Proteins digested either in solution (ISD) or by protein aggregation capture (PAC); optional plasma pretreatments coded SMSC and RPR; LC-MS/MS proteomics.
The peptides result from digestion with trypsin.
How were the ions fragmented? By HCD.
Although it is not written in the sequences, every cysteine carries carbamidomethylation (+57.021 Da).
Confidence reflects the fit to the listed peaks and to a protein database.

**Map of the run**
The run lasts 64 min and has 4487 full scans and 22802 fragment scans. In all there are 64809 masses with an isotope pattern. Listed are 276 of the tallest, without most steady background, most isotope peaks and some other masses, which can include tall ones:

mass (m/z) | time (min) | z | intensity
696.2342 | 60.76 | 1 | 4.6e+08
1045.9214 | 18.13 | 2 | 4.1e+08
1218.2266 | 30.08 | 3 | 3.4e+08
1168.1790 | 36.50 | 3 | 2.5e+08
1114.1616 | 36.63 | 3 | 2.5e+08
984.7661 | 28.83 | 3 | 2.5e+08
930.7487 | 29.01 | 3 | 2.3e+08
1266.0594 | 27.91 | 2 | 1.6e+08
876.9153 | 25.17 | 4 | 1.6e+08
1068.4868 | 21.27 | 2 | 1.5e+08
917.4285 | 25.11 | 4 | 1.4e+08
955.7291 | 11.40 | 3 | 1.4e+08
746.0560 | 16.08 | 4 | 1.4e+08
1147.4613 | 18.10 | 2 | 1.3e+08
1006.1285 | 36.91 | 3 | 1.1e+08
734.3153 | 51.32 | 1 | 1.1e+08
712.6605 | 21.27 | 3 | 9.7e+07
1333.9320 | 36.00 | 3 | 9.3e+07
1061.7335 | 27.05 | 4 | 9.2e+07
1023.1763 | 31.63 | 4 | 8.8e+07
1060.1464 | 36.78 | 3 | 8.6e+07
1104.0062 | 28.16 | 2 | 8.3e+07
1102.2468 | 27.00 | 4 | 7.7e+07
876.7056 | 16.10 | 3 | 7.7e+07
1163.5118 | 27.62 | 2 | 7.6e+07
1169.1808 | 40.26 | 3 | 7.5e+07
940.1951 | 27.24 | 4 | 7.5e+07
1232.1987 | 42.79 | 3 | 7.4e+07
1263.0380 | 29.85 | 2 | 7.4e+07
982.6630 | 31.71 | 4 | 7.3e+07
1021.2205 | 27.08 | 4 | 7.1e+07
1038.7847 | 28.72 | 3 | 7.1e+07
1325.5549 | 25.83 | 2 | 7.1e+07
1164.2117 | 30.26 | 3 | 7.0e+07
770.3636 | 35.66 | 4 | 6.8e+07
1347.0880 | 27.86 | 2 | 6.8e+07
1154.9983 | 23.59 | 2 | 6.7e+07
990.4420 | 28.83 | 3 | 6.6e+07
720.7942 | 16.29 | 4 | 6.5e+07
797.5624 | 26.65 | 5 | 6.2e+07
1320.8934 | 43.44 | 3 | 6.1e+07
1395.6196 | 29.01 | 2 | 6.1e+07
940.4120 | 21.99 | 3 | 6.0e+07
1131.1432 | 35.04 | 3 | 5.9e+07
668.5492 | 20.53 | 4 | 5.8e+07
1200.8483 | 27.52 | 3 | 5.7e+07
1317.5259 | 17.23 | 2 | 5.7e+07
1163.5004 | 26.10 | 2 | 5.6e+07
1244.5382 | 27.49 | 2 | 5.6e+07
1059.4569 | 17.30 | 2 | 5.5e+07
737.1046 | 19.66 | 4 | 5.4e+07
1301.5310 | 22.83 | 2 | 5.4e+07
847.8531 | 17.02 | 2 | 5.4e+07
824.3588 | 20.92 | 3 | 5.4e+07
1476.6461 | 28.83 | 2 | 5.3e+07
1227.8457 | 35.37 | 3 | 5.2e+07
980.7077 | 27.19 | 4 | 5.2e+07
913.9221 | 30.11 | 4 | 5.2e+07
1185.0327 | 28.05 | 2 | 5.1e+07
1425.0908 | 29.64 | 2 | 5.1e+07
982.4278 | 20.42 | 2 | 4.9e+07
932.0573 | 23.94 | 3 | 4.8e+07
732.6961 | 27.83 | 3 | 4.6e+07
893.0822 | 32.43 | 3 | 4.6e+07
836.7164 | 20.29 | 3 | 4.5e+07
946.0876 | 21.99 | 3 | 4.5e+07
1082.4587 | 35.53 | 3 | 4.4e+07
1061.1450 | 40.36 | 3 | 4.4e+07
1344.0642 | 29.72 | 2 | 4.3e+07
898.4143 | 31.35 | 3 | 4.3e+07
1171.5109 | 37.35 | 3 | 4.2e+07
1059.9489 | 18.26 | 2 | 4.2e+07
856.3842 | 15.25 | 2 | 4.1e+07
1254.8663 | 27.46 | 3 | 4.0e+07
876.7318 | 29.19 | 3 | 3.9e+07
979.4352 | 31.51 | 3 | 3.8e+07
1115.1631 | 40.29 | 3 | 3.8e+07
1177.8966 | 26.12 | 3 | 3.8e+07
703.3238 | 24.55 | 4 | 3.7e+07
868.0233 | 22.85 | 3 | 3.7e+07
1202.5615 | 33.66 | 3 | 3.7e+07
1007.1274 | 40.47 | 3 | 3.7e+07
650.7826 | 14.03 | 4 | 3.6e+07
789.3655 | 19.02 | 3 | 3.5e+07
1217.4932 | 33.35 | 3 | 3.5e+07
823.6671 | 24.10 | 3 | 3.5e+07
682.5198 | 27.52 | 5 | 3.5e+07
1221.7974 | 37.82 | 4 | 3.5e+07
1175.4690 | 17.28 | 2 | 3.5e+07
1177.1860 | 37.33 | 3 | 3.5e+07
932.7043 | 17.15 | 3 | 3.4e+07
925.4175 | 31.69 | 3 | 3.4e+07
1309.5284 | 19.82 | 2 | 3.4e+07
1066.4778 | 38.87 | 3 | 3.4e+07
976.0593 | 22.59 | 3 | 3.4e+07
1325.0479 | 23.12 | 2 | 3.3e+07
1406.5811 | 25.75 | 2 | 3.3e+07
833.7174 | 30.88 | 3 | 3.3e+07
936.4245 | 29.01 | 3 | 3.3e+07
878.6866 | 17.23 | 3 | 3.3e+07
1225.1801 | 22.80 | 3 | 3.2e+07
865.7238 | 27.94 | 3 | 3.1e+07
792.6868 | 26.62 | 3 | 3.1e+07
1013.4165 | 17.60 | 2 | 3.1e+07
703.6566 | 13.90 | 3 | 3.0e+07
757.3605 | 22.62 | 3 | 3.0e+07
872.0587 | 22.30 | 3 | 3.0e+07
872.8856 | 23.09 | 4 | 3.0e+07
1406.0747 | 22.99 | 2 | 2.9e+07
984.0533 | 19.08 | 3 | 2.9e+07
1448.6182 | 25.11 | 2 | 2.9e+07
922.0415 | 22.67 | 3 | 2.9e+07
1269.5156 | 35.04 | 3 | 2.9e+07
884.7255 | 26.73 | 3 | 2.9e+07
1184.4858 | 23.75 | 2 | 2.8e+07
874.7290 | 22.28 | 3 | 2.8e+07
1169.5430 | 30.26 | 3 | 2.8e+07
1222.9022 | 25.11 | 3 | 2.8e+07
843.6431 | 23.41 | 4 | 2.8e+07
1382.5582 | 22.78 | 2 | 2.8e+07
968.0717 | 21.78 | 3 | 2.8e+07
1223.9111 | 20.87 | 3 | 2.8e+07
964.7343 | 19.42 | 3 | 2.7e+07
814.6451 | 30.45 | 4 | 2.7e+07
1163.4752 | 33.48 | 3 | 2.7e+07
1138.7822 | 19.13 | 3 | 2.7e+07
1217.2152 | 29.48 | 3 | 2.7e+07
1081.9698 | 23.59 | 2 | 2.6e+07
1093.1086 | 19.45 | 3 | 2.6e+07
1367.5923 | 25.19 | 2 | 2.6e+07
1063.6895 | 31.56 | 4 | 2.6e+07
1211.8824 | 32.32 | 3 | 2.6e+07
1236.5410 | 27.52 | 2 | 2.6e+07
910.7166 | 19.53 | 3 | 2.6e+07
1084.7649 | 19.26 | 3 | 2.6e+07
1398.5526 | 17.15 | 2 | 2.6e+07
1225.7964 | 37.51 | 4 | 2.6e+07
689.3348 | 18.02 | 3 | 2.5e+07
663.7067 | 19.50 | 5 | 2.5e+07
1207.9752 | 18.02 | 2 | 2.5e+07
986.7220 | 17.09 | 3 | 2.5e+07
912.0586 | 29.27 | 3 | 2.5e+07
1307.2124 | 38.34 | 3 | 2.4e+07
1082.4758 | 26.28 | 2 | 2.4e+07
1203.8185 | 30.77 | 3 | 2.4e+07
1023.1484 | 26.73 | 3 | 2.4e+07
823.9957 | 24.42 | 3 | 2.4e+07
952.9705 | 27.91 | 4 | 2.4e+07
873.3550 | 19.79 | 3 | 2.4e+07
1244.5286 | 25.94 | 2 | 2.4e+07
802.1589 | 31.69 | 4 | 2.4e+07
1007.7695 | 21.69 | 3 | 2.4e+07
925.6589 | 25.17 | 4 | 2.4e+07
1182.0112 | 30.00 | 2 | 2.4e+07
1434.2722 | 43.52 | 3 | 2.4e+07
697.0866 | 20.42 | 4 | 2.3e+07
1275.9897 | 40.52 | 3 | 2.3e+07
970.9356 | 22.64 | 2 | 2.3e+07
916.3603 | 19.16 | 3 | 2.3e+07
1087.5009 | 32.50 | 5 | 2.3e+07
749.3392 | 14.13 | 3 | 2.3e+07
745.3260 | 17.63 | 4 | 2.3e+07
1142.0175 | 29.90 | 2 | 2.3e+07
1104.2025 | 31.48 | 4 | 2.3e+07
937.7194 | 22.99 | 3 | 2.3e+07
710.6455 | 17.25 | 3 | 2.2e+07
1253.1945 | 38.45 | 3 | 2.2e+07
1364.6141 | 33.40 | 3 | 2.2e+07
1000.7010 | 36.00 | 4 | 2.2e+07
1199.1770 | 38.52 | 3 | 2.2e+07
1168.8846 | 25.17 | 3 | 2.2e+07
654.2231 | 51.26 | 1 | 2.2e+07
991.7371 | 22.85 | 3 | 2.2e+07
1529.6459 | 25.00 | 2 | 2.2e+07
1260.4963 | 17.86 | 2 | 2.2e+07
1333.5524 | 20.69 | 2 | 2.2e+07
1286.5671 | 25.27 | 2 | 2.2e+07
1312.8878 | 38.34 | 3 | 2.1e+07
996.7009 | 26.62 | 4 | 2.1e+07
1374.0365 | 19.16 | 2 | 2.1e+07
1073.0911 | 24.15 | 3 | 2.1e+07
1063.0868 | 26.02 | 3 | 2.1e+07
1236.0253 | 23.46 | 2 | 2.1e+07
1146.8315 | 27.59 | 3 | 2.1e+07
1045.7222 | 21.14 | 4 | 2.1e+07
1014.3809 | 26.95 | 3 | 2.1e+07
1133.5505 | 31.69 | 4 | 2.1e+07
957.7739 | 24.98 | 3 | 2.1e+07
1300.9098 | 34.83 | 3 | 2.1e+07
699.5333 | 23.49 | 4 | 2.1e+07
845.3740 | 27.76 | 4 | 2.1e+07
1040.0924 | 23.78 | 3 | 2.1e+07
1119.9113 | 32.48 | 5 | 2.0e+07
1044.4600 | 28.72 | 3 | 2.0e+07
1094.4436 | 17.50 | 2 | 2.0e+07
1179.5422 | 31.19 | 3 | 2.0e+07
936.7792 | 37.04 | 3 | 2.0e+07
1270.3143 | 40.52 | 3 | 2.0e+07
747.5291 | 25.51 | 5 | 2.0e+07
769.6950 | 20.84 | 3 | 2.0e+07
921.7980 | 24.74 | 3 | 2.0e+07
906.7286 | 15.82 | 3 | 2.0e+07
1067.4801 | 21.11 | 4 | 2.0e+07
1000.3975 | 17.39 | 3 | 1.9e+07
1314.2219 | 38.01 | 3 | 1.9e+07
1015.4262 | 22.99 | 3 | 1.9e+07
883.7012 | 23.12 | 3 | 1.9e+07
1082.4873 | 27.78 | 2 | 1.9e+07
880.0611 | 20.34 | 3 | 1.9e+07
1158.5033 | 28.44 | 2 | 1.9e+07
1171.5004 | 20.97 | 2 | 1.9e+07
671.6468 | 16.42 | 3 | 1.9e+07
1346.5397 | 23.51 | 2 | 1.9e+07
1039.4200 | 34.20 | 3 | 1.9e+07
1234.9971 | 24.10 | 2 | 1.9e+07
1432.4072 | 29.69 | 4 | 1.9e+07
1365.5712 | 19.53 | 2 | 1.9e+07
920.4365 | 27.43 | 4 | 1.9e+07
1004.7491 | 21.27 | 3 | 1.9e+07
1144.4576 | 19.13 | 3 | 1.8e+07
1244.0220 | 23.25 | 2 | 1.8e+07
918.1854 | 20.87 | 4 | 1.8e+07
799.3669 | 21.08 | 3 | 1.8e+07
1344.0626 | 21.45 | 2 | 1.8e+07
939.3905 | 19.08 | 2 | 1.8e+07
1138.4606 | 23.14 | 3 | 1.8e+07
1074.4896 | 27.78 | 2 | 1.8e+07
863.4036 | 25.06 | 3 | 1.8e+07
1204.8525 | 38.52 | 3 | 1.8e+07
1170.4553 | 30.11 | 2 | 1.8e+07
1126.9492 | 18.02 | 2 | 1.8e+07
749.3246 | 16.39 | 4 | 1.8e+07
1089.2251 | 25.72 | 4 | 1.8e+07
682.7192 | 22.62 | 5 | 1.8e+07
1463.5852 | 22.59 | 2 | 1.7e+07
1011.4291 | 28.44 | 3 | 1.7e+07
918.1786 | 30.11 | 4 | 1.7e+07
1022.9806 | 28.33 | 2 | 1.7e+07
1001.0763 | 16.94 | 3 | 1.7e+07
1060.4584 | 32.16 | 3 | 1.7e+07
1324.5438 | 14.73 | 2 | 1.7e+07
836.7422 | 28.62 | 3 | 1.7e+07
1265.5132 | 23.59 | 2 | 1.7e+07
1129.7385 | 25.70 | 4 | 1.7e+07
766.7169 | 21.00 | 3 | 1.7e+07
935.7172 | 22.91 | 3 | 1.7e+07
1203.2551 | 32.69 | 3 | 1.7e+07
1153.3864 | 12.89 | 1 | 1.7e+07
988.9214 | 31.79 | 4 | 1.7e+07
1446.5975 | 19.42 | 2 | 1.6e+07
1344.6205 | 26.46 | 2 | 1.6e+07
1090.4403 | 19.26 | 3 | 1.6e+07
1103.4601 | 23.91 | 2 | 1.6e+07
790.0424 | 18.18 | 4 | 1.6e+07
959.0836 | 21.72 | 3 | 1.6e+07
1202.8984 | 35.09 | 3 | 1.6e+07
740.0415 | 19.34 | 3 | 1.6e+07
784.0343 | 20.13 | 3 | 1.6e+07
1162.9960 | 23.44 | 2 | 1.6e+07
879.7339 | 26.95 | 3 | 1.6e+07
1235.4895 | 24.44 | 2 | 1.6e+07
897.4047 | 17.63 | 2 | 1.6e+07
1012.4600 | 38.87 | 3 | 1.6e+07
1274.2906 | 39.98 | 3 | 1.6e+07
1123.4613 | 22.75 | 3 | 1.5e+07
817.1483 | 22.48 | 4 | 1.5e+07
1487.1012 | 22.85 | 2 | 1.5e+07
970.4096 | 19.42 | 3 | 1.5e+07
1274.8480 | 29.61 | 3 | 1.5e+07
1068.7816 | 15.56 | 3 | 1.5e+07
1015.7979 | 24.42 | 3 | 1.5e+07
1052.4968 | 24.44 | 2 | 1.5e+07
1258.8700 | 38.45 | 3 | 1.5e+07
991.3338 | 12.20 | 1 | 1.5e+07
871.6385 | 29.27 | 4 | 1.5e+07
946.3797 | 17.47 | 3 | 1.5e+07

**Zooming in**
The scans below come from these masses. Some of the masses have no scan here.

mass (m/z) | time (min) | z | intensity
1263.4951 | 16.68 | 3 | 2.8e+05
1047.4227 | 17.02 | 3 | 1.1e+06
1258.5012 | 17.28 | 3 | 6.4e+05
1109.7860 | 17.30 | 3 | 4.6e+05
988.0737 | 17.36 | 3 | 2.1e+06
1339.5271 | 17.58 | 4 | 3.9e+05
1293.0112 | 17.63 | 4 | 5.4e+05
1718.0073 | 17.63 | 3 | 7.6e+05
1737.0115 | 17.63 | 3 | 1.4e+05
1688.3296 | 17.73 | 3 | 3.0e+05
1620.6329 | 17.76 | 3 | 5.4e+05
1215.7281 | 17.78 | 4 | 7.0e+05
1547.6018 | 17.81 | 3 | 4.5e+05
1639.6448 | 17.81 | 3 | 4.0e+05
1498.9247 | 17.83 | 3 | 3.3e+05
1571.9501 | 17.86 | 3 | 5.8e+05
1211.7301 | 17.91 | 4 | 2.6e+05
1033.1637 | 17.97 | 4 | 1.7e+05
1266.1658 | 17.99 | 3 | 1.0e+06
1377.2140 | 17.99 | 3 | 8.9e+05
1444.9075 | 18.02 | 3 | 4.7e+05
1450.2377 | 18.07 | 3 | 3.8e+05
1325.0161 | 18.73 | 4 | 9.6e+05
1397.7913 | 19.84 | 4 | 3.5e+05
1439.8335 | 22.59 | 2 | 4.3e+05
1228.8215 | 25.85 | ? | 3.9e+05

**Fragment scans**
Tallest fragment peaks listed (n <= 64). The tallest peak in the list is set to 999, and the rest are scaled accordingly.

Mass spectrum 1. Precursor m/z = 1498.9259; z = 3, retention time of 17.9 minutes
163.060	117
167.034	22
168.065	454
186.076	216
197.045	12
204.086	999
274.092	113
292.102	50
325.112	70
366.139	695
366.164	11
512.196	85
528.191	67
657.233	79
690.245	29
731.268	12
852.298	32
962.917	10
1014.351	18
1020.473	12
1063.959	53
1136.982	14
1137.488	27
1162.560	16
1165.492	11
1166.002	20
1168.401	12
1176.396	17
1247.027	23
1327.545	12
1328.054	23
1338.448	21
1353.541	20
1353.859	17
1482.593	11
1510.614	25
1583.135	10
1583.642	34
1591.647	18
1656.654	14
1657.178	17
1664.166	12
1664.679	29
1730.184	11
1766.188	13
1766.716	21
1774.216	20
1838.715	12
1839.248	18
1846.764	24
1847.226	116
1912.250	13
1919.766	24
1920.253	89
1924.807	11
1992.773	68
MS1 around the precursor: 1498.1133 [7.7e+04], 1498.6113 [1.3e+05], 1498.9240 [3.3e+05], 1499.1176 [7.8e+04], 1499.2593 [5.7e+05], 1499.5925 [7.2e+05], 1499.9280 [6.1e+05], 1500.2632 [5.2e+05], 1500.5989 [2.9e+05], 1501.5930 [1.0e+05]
First choice: no confident match

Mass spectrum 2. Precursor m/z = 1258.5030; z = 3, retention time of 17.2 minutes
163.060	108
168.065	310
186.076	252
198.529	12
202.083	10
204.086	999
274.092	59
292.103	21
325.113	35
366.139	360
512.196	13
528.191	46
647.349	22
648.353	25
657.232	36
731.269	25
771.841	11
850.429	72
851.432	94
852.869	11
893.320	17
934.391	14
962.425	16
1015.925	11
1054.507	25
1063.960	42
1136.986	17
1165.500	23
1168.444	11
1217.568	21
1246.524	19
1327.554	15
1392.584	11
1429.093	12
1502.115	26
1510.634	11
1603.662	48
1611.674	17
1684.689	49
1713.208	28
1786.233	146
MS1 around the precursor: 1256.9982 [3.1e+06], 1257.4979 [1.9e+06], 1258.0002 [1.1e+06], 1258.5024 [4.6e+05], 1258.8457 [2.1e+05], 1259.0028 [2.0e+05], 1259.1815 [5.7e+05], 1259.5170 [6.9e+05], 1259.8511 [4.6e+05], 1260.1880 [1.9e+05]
First choice: no confident match

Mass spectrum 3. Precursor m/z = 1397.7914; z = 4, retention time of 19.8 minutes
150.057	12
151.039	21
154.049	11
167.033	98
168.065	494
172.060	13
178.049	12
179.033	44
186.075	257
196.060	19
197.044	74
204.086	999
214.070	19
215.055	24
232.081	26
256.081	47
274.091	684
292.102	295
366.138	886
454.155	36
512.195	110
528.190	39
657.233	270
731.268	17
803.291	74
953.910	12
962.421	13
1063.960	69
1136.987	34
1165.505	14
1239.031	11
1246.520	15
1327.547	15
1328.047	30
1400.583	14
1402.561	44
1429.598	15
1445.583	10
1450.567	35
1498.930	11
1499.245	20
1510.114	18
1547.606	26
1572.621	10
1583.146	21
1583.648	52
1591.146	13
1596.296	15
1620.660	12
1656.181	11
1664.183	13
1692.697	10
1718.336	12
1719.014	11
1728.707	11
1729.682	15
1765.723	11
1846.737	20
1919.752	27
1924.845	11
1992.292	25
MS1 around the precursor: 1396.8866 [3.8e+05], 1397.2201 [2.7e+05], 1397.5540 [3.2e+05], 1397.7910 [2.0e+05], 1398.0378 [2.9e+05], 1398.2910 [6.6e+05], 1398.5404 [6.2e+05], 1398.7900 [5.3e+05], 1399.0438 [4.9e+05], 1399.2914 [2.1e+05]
First choice: not identified

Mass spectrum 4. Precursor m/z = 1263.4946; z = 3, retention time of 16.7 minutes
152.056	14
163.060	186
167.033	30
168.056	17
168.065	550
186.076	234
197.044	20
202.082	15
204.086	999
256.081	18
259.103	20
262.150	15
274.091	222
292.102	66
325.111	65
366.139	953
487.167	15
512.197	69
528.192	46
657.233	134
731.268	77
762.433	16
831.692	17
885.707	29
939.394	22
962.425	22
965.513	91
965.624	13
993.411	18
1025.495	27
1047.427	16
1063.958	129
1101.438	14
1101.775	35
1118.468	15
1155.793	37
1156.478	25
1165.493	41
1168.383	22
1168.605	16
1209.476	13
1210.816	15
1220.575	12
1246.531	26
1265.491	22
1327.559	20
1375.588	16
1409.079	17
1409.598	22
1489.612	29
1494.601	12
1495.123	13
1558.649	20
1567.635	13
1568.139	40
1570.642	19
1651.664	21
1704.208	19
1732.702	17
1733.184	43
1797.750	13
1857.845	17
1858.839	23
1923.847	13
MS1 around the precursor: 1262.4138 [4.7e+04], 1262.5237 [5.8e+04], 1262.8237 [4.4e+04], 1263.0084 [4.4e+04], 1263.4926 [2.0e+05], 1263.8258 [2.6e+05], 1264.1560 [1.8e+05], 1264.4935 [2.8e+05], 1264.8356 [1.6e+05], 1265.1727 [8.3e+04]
First choice: none found

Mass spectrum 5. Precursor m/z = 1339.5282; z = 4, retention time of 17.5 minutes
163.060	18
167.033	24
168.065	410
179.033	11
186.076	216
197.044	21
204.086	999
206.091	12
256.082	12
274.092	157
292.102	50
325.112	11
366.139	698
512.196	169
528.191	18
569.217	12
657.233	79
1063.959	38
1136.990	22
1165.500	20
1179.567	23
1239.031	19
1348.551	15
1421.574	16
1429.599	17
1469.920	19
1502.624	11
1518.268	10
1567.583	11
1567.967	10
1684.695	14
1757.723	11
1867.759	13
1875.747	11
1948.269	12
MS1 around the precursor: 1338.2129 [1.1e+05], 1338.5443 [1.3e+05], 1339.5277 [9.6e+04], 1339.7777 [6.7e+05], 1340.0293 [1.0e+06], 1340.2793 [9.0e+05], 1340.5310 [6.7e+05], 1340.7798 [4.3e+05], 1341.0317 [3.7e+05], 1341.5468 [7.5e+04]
First choice: none found

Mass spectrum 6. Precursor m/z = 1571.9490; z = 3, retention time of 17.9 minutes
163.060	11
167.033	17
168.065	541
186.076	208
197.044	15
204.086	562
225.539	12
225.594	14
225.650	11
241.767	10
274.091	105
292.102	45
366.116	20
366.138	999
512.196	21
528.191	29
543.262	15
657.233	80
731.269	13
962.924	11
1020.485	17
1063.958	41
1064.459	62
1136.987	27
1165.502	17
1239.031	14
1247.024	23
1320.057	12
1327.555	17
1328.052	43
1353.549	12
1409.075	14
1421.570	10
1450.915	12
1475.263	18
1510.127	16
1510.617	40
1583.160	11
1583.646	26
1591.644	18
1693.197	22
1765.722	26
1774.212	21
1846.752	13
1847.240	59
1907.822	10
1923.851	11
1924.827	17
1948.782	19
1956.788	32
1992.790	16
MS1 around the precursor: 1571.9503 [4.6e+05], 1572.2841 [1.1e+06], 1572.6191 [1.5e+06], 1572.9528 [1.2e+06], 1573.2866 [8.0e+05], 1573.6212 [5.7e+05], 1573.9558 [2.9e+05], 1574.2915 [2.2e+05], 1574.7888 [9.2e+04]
First choice: unassigned

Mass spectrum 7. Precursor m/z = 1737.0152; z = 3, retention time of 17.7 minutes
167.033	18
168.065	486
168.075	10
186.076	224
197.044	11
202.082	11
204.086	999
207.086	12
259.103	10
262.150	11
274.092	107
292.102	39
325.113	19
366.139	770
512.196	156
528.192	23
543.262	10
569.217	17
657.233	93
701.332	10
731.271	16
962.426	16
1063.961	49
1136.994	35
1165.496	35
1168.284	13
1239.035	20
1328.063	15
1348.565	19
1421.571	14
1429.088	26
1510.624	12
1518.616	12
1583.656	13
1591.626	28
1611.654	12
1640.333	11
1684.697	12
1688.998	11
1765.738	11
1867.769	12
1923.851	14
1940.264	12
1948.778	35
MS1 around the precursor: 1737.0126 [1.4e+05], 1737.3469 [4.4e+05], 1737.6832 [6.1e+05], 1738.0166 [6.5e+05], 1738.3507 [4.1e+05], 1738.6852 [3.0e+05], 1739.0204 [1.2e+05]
First choice: NSGLYTCQAN[Glycan:HexNAc7Hex7Fuc1NeuAc2]NSASGHSR as its M+1 isotope
Chance of being right: 90%
Annotation: 168.065: HexNAc-2H2O, 186.076: HexNAc-H2O, 202.082: b2, 204.086: HexNAc, 259.103: b3, 262.150: y2, 274.092: NeuAc-H2O, 292.102: NeuAc, 366.139: HexHexNAc, 512.196: HexHexNAcFuc, 528.192: Hex2HexNAc, 543.262: y5, 657.233: HexHexNAcNeuAc, 701.332: y7, 962.426: Y0^2+, 1063.961: Y1^2+, 1136.994: Y1+Fuc^2+, 1165.496: Y2^2+

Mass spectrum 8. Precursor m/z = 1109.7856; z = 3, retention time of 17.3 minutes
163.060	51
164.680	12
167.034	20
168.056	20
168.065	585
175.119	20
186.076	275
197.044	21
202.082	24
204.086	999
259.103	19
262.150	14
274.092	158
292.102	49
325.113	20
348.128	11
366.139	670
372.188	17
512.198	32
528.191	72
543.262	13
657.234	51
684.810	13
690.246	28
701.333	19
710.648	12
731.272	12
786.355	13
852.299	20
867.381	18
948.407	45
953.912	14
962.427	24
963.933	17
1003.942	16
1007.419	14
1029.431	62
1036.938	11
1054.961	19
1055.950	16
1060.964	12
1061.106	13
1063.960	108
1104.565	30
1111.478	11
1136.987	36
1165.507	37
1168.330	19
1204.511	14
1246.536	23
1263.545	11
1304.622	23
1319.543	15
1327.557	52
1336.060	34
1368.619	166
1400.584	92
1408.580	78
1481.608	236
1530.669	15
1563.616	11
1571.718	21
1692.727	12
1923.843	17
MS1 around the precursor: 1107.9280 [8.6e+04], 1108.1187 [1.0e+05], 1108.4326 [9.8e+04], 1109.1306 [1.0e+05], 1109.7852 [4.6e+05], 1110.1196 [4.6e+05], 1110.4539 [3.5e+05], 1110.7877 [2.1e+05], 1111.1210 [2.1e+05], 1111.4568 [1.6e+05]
First choice: NSGLYTCQANNSASGHSR plus an N-glycan near 1404 Da; its composition is open
Chance of being right: 90%
Annotation: 168.065: HexNAc-2H2O, 175.119: y1, 186.076: HexNAc-H2O, 202.082: b2, 204.086: HexNAc, 259.103: b3, 262.150: y2, 366.139: HexHexNAc, 372.188: b4, 512.198: HexHexNAcFuc, 528.191: Hex2HexNAc, 543.262: y5, 701.333: y7, 962.427: Y0^2+, 1063.960: Y1^2+, 1111.478: y11-17, 1136.987: Y1+Fuc^2+, 1165.507: Y2^2+, 1246.536: Y3^2+, 1327.557: Y4^2+, 1408.580: Y5^2+, 1923.843: Y0

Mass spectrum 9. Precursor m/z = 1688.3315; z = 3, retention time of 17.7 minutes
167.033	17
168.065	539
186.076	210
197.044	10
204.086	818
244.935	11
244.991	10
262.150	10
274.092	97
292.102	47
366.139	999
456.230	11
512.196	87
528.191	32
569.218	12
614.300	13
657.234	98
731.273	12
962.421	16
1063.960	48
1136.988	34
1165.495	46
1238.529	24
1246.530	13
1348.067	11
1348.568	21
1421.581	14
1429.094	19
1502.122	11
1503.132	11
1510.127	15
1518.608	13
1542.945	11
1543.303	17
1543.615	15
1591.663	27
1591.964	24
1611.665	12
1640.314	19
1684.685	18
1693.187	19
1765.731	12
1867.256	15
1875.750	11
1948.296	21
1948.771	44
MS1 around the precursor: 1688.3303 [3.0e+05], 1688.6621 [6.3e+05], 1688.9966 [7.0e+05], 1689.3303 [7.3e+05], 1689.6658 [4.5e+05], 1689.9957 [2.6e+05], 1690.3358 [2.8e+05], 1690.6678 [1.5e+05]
First choice: unknown

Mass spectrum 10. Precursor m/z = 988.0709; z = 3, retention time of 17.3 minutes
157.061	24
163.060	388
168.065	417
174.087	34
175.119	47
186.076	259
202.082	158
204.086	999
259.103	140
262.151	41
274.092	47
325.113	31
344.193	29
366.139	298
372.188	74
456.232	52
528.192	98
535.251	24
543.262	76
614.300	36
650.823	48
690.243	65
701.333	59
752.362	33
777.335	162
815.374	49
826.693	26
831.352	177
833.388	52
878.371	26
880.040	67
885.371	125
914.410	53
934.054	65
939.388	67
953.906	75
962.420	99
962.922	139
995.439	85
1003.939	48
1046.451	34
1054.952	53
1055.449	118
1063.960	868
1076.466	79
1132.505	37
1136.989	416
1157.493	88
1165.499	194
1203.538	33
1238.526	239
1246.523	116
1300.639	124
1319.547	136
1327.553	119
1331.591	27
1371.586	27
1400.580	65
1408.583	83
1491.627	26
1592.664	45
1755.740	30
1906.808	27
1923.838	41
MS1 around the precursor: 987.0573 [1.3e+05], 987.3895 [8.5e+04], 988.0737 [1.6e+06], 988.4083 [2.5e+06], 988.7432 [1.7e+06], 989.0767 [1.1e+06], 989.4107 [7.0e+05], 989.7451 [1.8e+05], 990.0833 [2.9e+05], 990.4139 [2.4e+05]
First choice: NSGLYTCQANNSASGHSR carrying about 1038 Da of N-glycan of unsettled composition
Chance of being right: 90%
Annotation: 168.065: HexNAc-2H2O, 174.087: a2, 175.119: y1, 186.076: HexNAc-H2O, 202.082: b2, 204.086: HexNAc, 259.103: b3, 262.151: y2, 344.193: a4, 366.139: HexHexNAc, 372.188: b4, 456.232: y4, 528.192: Hex2HexNAc, 535.251: b5, 543.262: y5, 614.300: y6, 701.333: y7, 777.335: Y2^3+, 815.374: y8, 831.352: Y3^3+, 885.371: Y4^3+, 939.388: Y5^3+, 962.420: Y0^2+, 962.922: Y0^2+ isotope, 1063.960: Y1^2+, 1136.989: Y1+Fuc^2+, 1165.499: Y2^2+, 1238.526: Y2+Fuc^2+, 1246.523: Y3^2+, 1327.553: Y4^2+, 1371.586: y13-18, 1408.583: Y5^2+, 1923.838: Y0

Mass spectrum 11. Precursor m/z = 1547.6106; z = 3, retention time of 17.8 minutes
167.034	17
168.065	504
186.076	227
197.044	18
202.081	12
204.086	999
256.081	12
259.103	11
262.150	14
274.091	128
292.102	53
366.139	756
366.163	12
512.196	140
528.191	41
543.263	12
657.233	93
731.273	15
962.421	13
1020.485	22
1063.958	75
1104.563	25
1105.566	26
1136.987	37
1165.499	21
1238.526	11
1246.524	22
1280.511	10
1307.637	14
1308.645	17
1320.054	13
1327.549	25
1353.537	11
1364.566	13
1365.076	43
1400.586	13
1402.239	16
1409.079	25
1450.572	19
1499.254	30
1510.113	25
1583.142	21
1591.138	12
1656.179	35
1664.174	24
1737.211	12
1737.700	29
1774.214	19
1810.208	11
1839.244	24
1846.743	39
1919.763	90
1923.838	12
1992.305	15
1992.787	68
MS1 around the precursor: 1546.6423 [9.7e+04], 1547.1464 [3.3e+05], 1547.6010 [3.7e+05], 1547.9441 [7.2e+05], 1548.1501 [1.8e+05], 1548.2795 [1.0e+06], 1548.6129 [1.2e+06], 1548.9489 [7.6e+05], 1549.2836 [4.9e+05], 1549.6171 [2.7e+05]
First choice: NSGLYTCQAN[Glycan:HexNAc5Hex6Fuc1NeuAc2]NSASGHSR as its M+1 isotope
Chance of being right: 90%
Annotation: 168.065: HexNAc-2H2O, 186.076: HexNAc-H2O, 202.081: b2, 204.086: HexNAc, 259.103: b3, 262.150: y2, 274.091: NeuAc-H2O, 292.102: NeuAc, 366.139: HexHexNAc, 512.196: HexHexNAcFuc, 528.191: Hex2HexNAc, 543.263: y5, 657.233: HexHexNAcNeuAc, 962.421: Y0^2+, 1063.958: Y1^2+, 1136.987: Y1+Fuc^2+, 1165.499: Y2^2+, 1238.526: Y2+Fuc^2+, 1246.524: Y3^2+, 1327.549: Y4^2+, 1364.566: b13-17, 1923.838: Y0

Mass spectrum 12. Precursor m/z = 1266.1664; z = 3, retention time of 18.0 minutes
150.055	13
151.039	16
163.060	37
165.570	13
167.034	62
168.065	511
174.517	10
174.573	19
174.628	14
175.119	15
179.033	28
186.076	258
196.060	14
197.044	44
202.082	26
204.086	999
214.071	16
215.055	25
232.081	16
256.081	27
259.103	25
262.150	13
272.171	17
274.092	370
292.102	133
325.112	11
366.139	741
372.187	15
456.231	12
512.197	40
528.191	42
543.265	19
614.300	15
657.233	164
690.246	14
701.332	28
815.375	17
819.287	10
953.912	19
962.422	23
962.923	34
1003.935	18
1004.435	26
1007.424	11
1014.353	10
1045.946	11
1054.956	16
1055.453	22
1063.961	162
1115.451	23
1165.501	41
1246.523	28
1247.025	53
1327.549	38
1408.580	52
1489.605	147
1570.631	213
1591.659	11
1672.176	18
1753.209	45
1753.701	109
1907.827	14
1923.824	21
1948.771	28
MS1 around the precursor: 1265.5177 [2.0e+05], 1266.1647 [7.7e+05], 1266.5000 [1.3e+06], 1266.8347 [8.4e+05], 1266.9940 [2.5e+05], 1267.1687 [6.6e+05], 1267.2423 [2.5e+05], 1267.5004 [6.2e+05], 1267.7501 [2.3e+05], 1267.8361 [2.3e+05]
First choice: NSGLYTCQANNSASGHSR with an N-glycan of about 1873 Da, composition not settled
Chance of being right: 90%
Annotation: 168.065: HexNAc-2H2O, 175.119: y1, 186.076: HexNAc-H2O, 202.082: b2, 204.086: HexNAc, 259.103: b3, 262.150: y2, 274.092: NeuAc-H2O, 292.102: NeuAc, 366.139: HexHexNAc, 372.187: b4, 456.231: y4, 528.191: Hex2HexNAc, 543.265: y5, 614.300: y6, 657.233: HexHexNAcNeuAc, 701.332: y7, 815.375: y8, 962.422: Y0^2+, 962.923: Y0^2+ isotope, 1063.961: Y1^2+, 1165.501: Y2^2+, 1246.523: Y3^2+, 1247.025: Y3^2+ isotope, 1327.549: Y4^2+, 1408.580: Y5^2+, 1923.824: Y0

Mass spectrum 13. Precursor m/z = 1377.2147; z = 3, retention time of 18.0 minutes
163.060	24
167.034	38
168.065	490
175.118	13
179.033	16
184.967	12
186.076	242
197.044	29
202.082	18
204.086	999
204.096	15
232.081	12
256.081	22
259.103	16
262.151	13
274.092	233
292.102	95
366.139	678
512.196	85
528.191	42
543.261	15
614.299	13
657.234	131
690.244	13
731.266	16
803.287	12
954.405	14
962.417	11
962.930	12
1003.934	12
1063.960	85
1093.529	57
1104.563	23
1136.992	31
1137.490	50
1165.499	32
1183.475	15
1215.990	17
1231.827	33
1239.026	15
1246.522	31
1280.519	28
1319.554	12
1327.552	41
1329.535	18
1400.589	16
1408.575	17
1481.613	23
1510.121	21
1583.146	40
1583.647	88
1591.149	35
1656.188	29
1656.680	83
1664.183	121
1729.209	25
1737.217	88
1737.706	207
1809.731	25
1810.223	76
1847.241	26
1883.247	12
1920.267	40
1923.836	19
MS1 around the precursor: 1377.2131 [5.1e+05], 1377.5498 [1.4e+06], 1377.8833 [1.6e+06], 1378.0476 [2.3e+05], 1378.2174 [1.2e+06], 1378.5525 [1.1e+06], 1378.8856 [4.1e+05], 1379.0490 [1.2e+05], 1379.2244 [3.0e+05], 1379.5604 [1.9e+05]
First choice: NSGLYTCQANNSASGHSR plus an N-glycan near 2206 Da; its composition is open
Chance of being right: 90%
Annotation: 168.065: HexNAc-2H2O, 175.118: y1, 186.076: HexNAc-H2O, 202.082: b2, 204.086: HexNAc, 259.103: b3, 262.151: y2, 274.092: NeuAc-H2O, 292.102: NeuAc, 366.139: HexHexNAc, 512.196: HexHexNAcFuc, 528.191: Hex2HexNAc, 543.261: y5, 614.299: y6, 657.234: HexHexNAcNeuAc, 962.417: Y0^2+, 1063.960: Y1^2+, 1136.992: Y1+Fuc^2+, 1137.490: Y1+Fuc^2+ isotope, 1165.499: Y2^2+, 1246.522: Y3^2+, 1327.552: Y4^2+, 1408.575: Y5^2+, 1923.836: Y0

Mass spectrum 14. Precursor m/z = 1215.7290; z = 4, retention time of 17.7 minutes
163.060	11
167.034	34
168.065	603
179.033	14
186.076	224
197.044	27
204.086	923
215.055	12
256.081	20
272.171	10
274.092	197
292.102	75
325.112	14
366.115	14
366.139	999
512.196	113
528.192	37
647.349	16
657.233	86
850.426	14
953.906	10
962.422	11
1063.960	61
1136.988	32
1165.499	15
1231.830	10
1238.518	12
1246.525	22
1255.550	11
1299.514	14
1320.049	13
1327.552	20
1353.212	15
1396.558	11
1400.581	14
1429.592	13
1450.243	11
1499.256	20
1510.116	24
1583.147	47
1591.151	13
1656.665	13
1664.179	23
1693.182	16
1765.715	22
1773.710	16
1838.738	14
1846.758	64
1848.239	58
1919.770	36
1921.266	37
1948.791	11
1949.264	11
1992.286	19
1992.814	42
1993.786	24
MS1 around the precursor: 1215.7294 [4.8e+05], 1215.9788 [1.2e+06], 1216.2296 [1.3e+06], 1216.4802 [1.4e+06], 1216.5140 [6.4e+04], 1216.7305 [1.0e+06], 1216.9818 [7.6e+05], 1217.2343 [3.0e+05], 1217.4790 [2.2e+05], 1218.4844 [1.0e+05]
First choice: none found

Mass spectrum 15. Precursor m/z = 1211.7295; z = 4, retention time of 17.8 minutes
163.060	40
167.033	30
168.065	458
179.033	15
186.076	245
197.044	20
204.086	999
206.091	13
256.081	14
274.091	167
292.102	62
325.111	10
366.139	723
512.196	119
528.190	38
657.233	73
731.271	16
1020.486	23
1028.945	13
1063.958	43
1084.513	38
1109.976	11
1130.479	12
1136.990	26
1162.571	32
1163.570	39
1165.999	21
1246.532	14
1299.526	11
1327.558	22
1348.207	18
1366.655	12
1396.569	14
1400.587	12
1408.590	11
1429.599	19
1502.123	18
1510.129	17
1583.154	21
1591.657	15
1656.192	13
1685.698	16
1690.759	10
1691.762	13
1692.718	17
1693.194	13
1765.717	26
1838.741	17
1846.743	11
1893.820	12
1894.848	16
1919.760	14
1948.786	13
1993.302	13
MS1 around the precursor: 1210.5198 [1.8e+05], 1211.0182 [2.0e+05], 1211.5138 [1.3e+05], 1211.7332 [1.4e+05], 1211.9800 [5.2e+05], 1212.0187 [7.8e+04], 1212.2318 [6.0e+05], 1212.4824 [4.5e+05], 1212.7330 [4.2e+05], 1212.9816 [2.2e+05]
First choice: unidentified

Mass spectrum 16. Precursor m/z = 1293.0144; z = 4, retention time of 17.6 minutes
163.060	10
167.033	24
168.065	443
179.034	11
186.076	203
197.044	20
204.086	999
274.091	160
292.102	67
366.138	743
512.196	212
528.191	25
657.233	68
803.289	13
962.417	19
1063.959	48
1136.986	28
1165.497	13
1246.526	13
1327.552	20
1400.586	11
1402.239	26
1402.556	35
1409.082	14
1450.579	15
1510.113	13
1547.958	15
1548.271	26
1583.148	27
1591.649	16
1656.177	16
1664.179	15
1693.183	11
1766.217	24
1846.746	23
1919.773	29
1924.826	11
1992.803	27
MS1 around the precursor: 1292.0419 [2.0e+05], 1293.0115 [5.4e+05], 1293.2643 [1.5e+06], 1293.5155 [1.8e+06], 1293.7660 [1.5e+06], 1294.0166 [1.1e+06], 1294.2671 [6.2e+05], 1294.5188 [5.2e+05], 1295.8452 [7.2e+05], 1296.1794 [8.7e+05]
First choice: no peptide assigned

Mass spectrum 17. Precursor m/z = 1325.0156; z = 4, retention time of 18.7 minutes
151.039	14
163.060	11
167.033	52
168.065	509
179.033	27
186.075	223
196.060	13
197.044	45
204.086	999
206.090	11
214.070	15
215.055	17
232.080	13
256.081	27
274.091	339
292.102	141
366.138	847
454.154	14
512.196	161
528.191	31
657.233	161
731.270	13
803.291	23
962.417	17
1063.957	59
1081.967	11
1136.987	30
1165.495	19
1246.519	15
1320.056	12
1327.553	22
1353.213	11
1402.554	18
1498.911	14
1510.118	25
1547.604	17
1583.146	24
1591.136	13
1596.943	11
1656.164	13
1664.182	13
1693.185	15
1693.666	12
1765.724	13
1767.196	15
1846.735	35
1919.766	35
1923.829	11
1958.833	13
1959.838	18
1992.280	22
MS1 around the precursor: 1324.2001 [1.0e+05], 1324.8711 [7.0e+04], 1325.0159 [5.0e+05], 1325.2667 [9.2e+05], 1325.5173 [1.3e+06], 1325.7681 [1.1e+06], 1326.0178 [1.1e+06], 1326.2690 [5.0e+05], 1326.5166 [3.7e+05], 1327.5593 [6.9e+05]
First choice: unknown

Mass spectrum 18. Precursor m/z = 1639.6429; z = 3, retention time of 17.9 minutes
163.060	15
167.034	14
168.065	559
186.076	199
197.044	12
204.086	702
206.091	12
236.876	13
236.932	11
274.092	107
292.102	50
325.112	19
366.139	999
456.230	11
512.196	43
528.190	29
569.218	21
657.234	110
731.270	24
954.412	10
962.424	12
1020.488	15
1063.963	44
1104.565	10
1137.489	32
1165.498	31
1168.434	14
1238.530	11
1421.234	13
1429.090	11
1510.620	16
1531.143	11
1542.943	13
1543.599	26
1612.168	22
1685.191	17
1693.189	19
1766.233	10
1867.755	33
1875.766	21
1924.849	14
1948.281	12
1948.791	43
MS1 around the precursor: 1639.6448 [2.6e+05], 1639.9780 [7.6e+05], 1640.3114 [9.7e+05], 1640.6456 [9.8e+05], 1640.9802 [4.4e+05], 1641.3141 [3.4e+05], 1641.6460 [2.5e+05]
First choice: no peptide assigned

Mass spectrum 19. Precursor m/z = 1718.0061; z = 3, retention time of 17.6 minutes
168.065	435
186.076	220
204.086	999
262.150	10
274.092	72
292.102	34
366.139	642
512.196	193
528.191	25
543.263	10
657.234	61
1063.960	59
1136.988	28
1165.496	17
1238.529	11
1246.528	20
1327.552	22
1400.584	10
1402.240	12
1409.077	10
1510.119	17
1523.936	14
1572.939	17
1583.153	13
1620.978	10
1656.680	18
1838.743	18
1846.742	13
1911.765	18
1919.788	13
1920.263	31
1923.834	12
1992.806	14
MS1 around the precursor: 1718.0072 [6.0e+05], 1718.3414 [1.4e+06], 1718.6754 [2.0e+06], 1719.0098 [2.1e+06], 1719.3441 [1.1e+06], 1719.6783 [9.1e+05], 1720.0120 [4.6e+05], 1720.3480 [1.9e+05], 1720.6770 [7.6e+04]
First choice: unidentified

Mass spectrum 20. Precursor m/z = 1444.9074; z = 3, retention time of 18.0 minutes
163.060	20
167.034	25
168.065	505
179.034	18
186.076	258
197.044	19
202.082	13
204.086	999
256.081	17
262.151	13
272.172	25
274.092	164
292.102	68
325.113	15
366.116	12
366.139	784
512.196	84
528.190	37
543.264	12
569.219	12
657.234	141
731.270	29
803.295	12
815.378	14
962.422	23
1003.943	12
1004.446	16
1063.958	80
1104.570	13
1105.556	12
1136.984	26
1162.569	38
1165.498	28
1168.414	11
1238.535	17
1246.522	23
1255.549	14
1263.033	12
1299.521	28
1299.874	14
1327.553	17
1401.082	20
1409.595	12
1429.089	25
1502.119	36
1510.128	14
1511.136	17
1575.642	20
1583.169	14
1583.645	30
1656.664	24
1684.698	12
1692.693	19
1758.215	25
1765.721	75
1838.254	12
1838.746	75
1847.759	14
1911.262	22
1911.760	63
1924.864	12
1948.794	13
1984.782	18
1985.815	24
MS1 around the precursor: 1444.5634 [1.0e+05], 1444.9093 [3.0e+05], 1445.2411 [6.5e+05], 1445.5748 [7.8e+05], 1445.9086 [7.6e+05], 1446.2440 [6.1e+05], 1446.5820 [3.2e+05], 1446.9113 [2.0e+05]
First choice: NSGLYTCQANNSASGHSR with an N-glycan of about 2409 Da, composition not settled
Chance of being right: 90%
Annotation: 168.065: HexNAc-2H2O, 186.076: HexNAc-H2O, 202.082: b2, 204.086: HexNAc, 262.151: y2, 274.092: NeuAc-H2O, 292.102: NeuAc, 366.139: HexHexNAc, 512.196: HexHexNAcFuc, 528.190: Hex2HexNAc, 543.264: y5, 657.234: HexHexNAcNeuAc, 815.378: y8, 962.422: Y0^2+, 1063.958: Y1^2+, 1136.984: Y1+Fuc^2+, 1165.498: Y2^2+, 1238.535: Y2+Fuc^2+, 1246.522: Y3^2+, 1327.553: Y4^2+

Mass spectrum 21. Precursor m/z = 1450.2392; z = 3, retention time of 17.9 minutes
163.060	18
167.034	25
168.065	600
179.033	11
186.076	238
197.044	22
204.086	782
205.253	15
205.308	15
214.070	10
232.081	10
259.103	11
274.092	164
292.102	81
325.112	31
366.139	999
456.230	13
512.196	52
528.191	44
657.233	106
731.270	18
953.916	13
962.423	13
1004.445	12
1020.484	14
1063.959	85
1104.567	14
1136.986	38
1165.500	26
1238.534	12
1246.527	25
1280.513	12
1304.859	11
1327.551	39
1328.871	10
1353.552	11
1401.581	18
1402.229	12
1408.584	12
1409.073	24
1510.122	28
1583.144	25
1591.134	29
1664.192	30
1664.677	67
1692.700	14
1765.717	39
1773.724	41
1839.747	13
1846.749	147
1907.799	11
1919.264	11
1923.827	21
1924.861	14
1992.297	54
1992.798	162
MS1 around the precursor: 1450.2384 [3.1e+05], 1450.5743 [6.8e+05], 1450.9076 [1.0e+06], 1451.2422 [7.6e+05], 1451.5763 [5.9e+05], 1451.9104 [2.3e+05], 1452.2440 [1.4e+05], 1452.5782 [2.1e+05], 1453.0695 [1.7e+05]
First choice: unknown

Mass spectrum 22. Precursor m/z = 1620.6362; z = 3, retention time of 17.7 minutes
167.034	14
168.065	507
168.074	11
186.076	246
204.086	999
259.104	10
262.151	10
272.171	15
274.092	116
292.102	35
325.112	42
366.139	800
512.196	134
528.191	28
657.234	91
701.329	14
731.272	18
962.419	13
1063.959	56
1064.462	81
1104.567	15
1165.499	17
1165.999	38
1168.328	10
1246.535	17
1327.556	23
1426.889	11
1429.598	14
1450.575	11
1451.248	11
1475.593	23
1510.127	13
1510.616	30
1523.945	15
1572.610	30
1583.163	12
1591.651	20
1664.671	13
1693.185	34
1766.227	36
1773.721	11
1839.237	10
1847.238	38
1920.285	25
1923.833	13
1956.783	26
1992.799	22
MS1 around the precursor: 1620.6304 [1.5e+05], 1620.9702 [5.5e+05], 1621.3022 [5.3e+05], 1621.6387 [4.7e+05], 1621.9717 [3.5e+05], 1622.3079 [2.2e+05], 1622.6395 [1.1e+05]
First choice: no reliable match

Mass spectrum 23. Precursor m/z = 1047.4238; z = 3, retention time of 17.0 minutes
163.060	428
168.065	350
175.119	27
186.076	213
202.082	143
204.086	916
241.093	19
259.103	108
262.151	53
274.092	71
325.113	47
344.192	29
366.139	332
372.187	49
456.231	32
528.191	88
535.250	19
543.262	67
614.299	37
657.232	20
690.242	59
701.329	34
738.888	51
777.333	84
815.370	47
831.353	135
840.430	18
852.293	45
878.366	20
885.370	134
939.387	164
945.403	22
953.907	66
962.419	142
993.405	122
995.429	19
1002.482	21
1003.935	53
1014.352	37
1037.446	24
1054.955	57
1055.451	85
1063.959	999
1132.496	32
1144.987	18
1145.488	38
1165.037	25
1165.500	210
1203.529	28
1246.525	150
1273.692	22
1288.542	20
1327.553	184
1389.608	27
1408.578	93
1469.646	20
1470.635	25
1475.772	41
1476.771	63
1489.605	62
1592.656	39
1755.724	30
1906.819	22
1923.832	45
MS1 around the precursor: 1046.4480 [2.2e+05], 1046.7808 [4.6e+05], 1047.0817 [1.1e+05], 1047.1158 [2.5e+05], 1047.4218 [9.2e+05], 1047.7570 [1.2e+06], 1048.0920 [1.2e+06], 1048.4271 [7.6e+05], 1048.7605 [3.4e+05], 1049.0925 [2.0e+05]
First choice: NSGLYTCQANNSASGHSR carrying about 1216 Da of N-glycan of unsettled composition
Chance of being right: 90%
Annotation: 168.065: HexNAc-2H2O, 175.119: y1, 186.076: HexNAc-H2O, 202.082: b2, 204.086: HexNAc, 241.093: b3-18, 259.103: b3, 262.151: y2, 344.192: a4, 366.139: HexHexNAc, 372.187: b4, 456.231: y4, 528.191: Hex2HexNAc, 535.250: b5, 543.262: y5, 614.299: y6, 701.329: y7, 777.333: Y2^3+, 815.370: y8, 831.353: Y3^3+, 885.370: Y4^3+, 939.387: Y5^3+, 962.419: Y0^2+, 995.429: b9, 1063.959: Y1^2+, 1165.500: Y2^2+, 1246.525: Y3^2+, 1288.542: y12, 1327.553: Y4^2+, 1408.578: Y5^2+, 1923.832: Y0

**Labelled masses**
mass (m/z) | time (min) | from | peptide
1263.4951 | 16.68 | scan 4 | not assigned
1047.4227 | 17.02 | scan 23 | NSGLYTCQANNSASGHSR plus an N-glycan near 1216 Da; its composition is open
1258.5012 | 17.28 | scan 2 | not assigned
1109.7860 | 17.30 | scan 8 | NSGLYTCQANNSASGHSR with an N-glycan of about 1404 Da, composition not settled
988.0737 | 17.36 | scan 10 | NSGLYTCQANNSASGHSR, glycosylated (about 1038 Da of glycan, composition uncertain)
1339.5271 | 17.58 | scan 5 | not assigned
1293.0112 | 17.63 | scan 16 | not assigned
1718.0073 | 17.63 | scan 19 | not assigned
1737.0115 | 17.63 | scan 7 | NSGLYTCQAN[Glycan:HexNAc7Hex7Fuc1NeuAc2]NSASGHSR as its M+1 isotope
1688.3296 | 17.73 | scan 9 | not assigned
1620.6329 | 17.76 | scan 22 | not assigned
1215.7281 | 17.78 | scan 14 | not assigned
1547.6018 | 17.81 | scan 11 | NSGLYTCQAN[Glycan:HexNAc5Hex6Fuc1NeuAc2]NSASGHSR as its M+1 isotope
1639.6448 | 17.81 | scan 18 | not assigned
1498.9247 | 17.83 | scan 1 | not assigned
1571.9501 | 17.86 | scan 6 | not assigned
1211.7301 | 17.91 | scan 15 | not assigned
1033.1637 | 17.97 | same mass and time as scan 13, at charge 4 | NSGLYTCQANNSASGHSR plus an N-glycan near 2206 Da; its composition is open
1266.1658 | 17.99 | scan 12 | NSGLYTCQANNSASGHSR plus an N-glycan near 1873 Da; its composition is open
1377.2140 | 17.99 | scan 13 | NSGLYTCQANNSASGHSR carrying about 2206 Da of N-glycan of unsettled composition
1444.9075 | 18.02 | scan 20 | NSGLYTCQANNSASGHSR with an N-glycan of about 2409 Da, composition not settled
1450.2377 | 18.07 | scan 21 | not assigned
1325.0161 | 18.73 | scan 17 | not assigned
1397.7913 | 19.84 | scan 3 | not assigned
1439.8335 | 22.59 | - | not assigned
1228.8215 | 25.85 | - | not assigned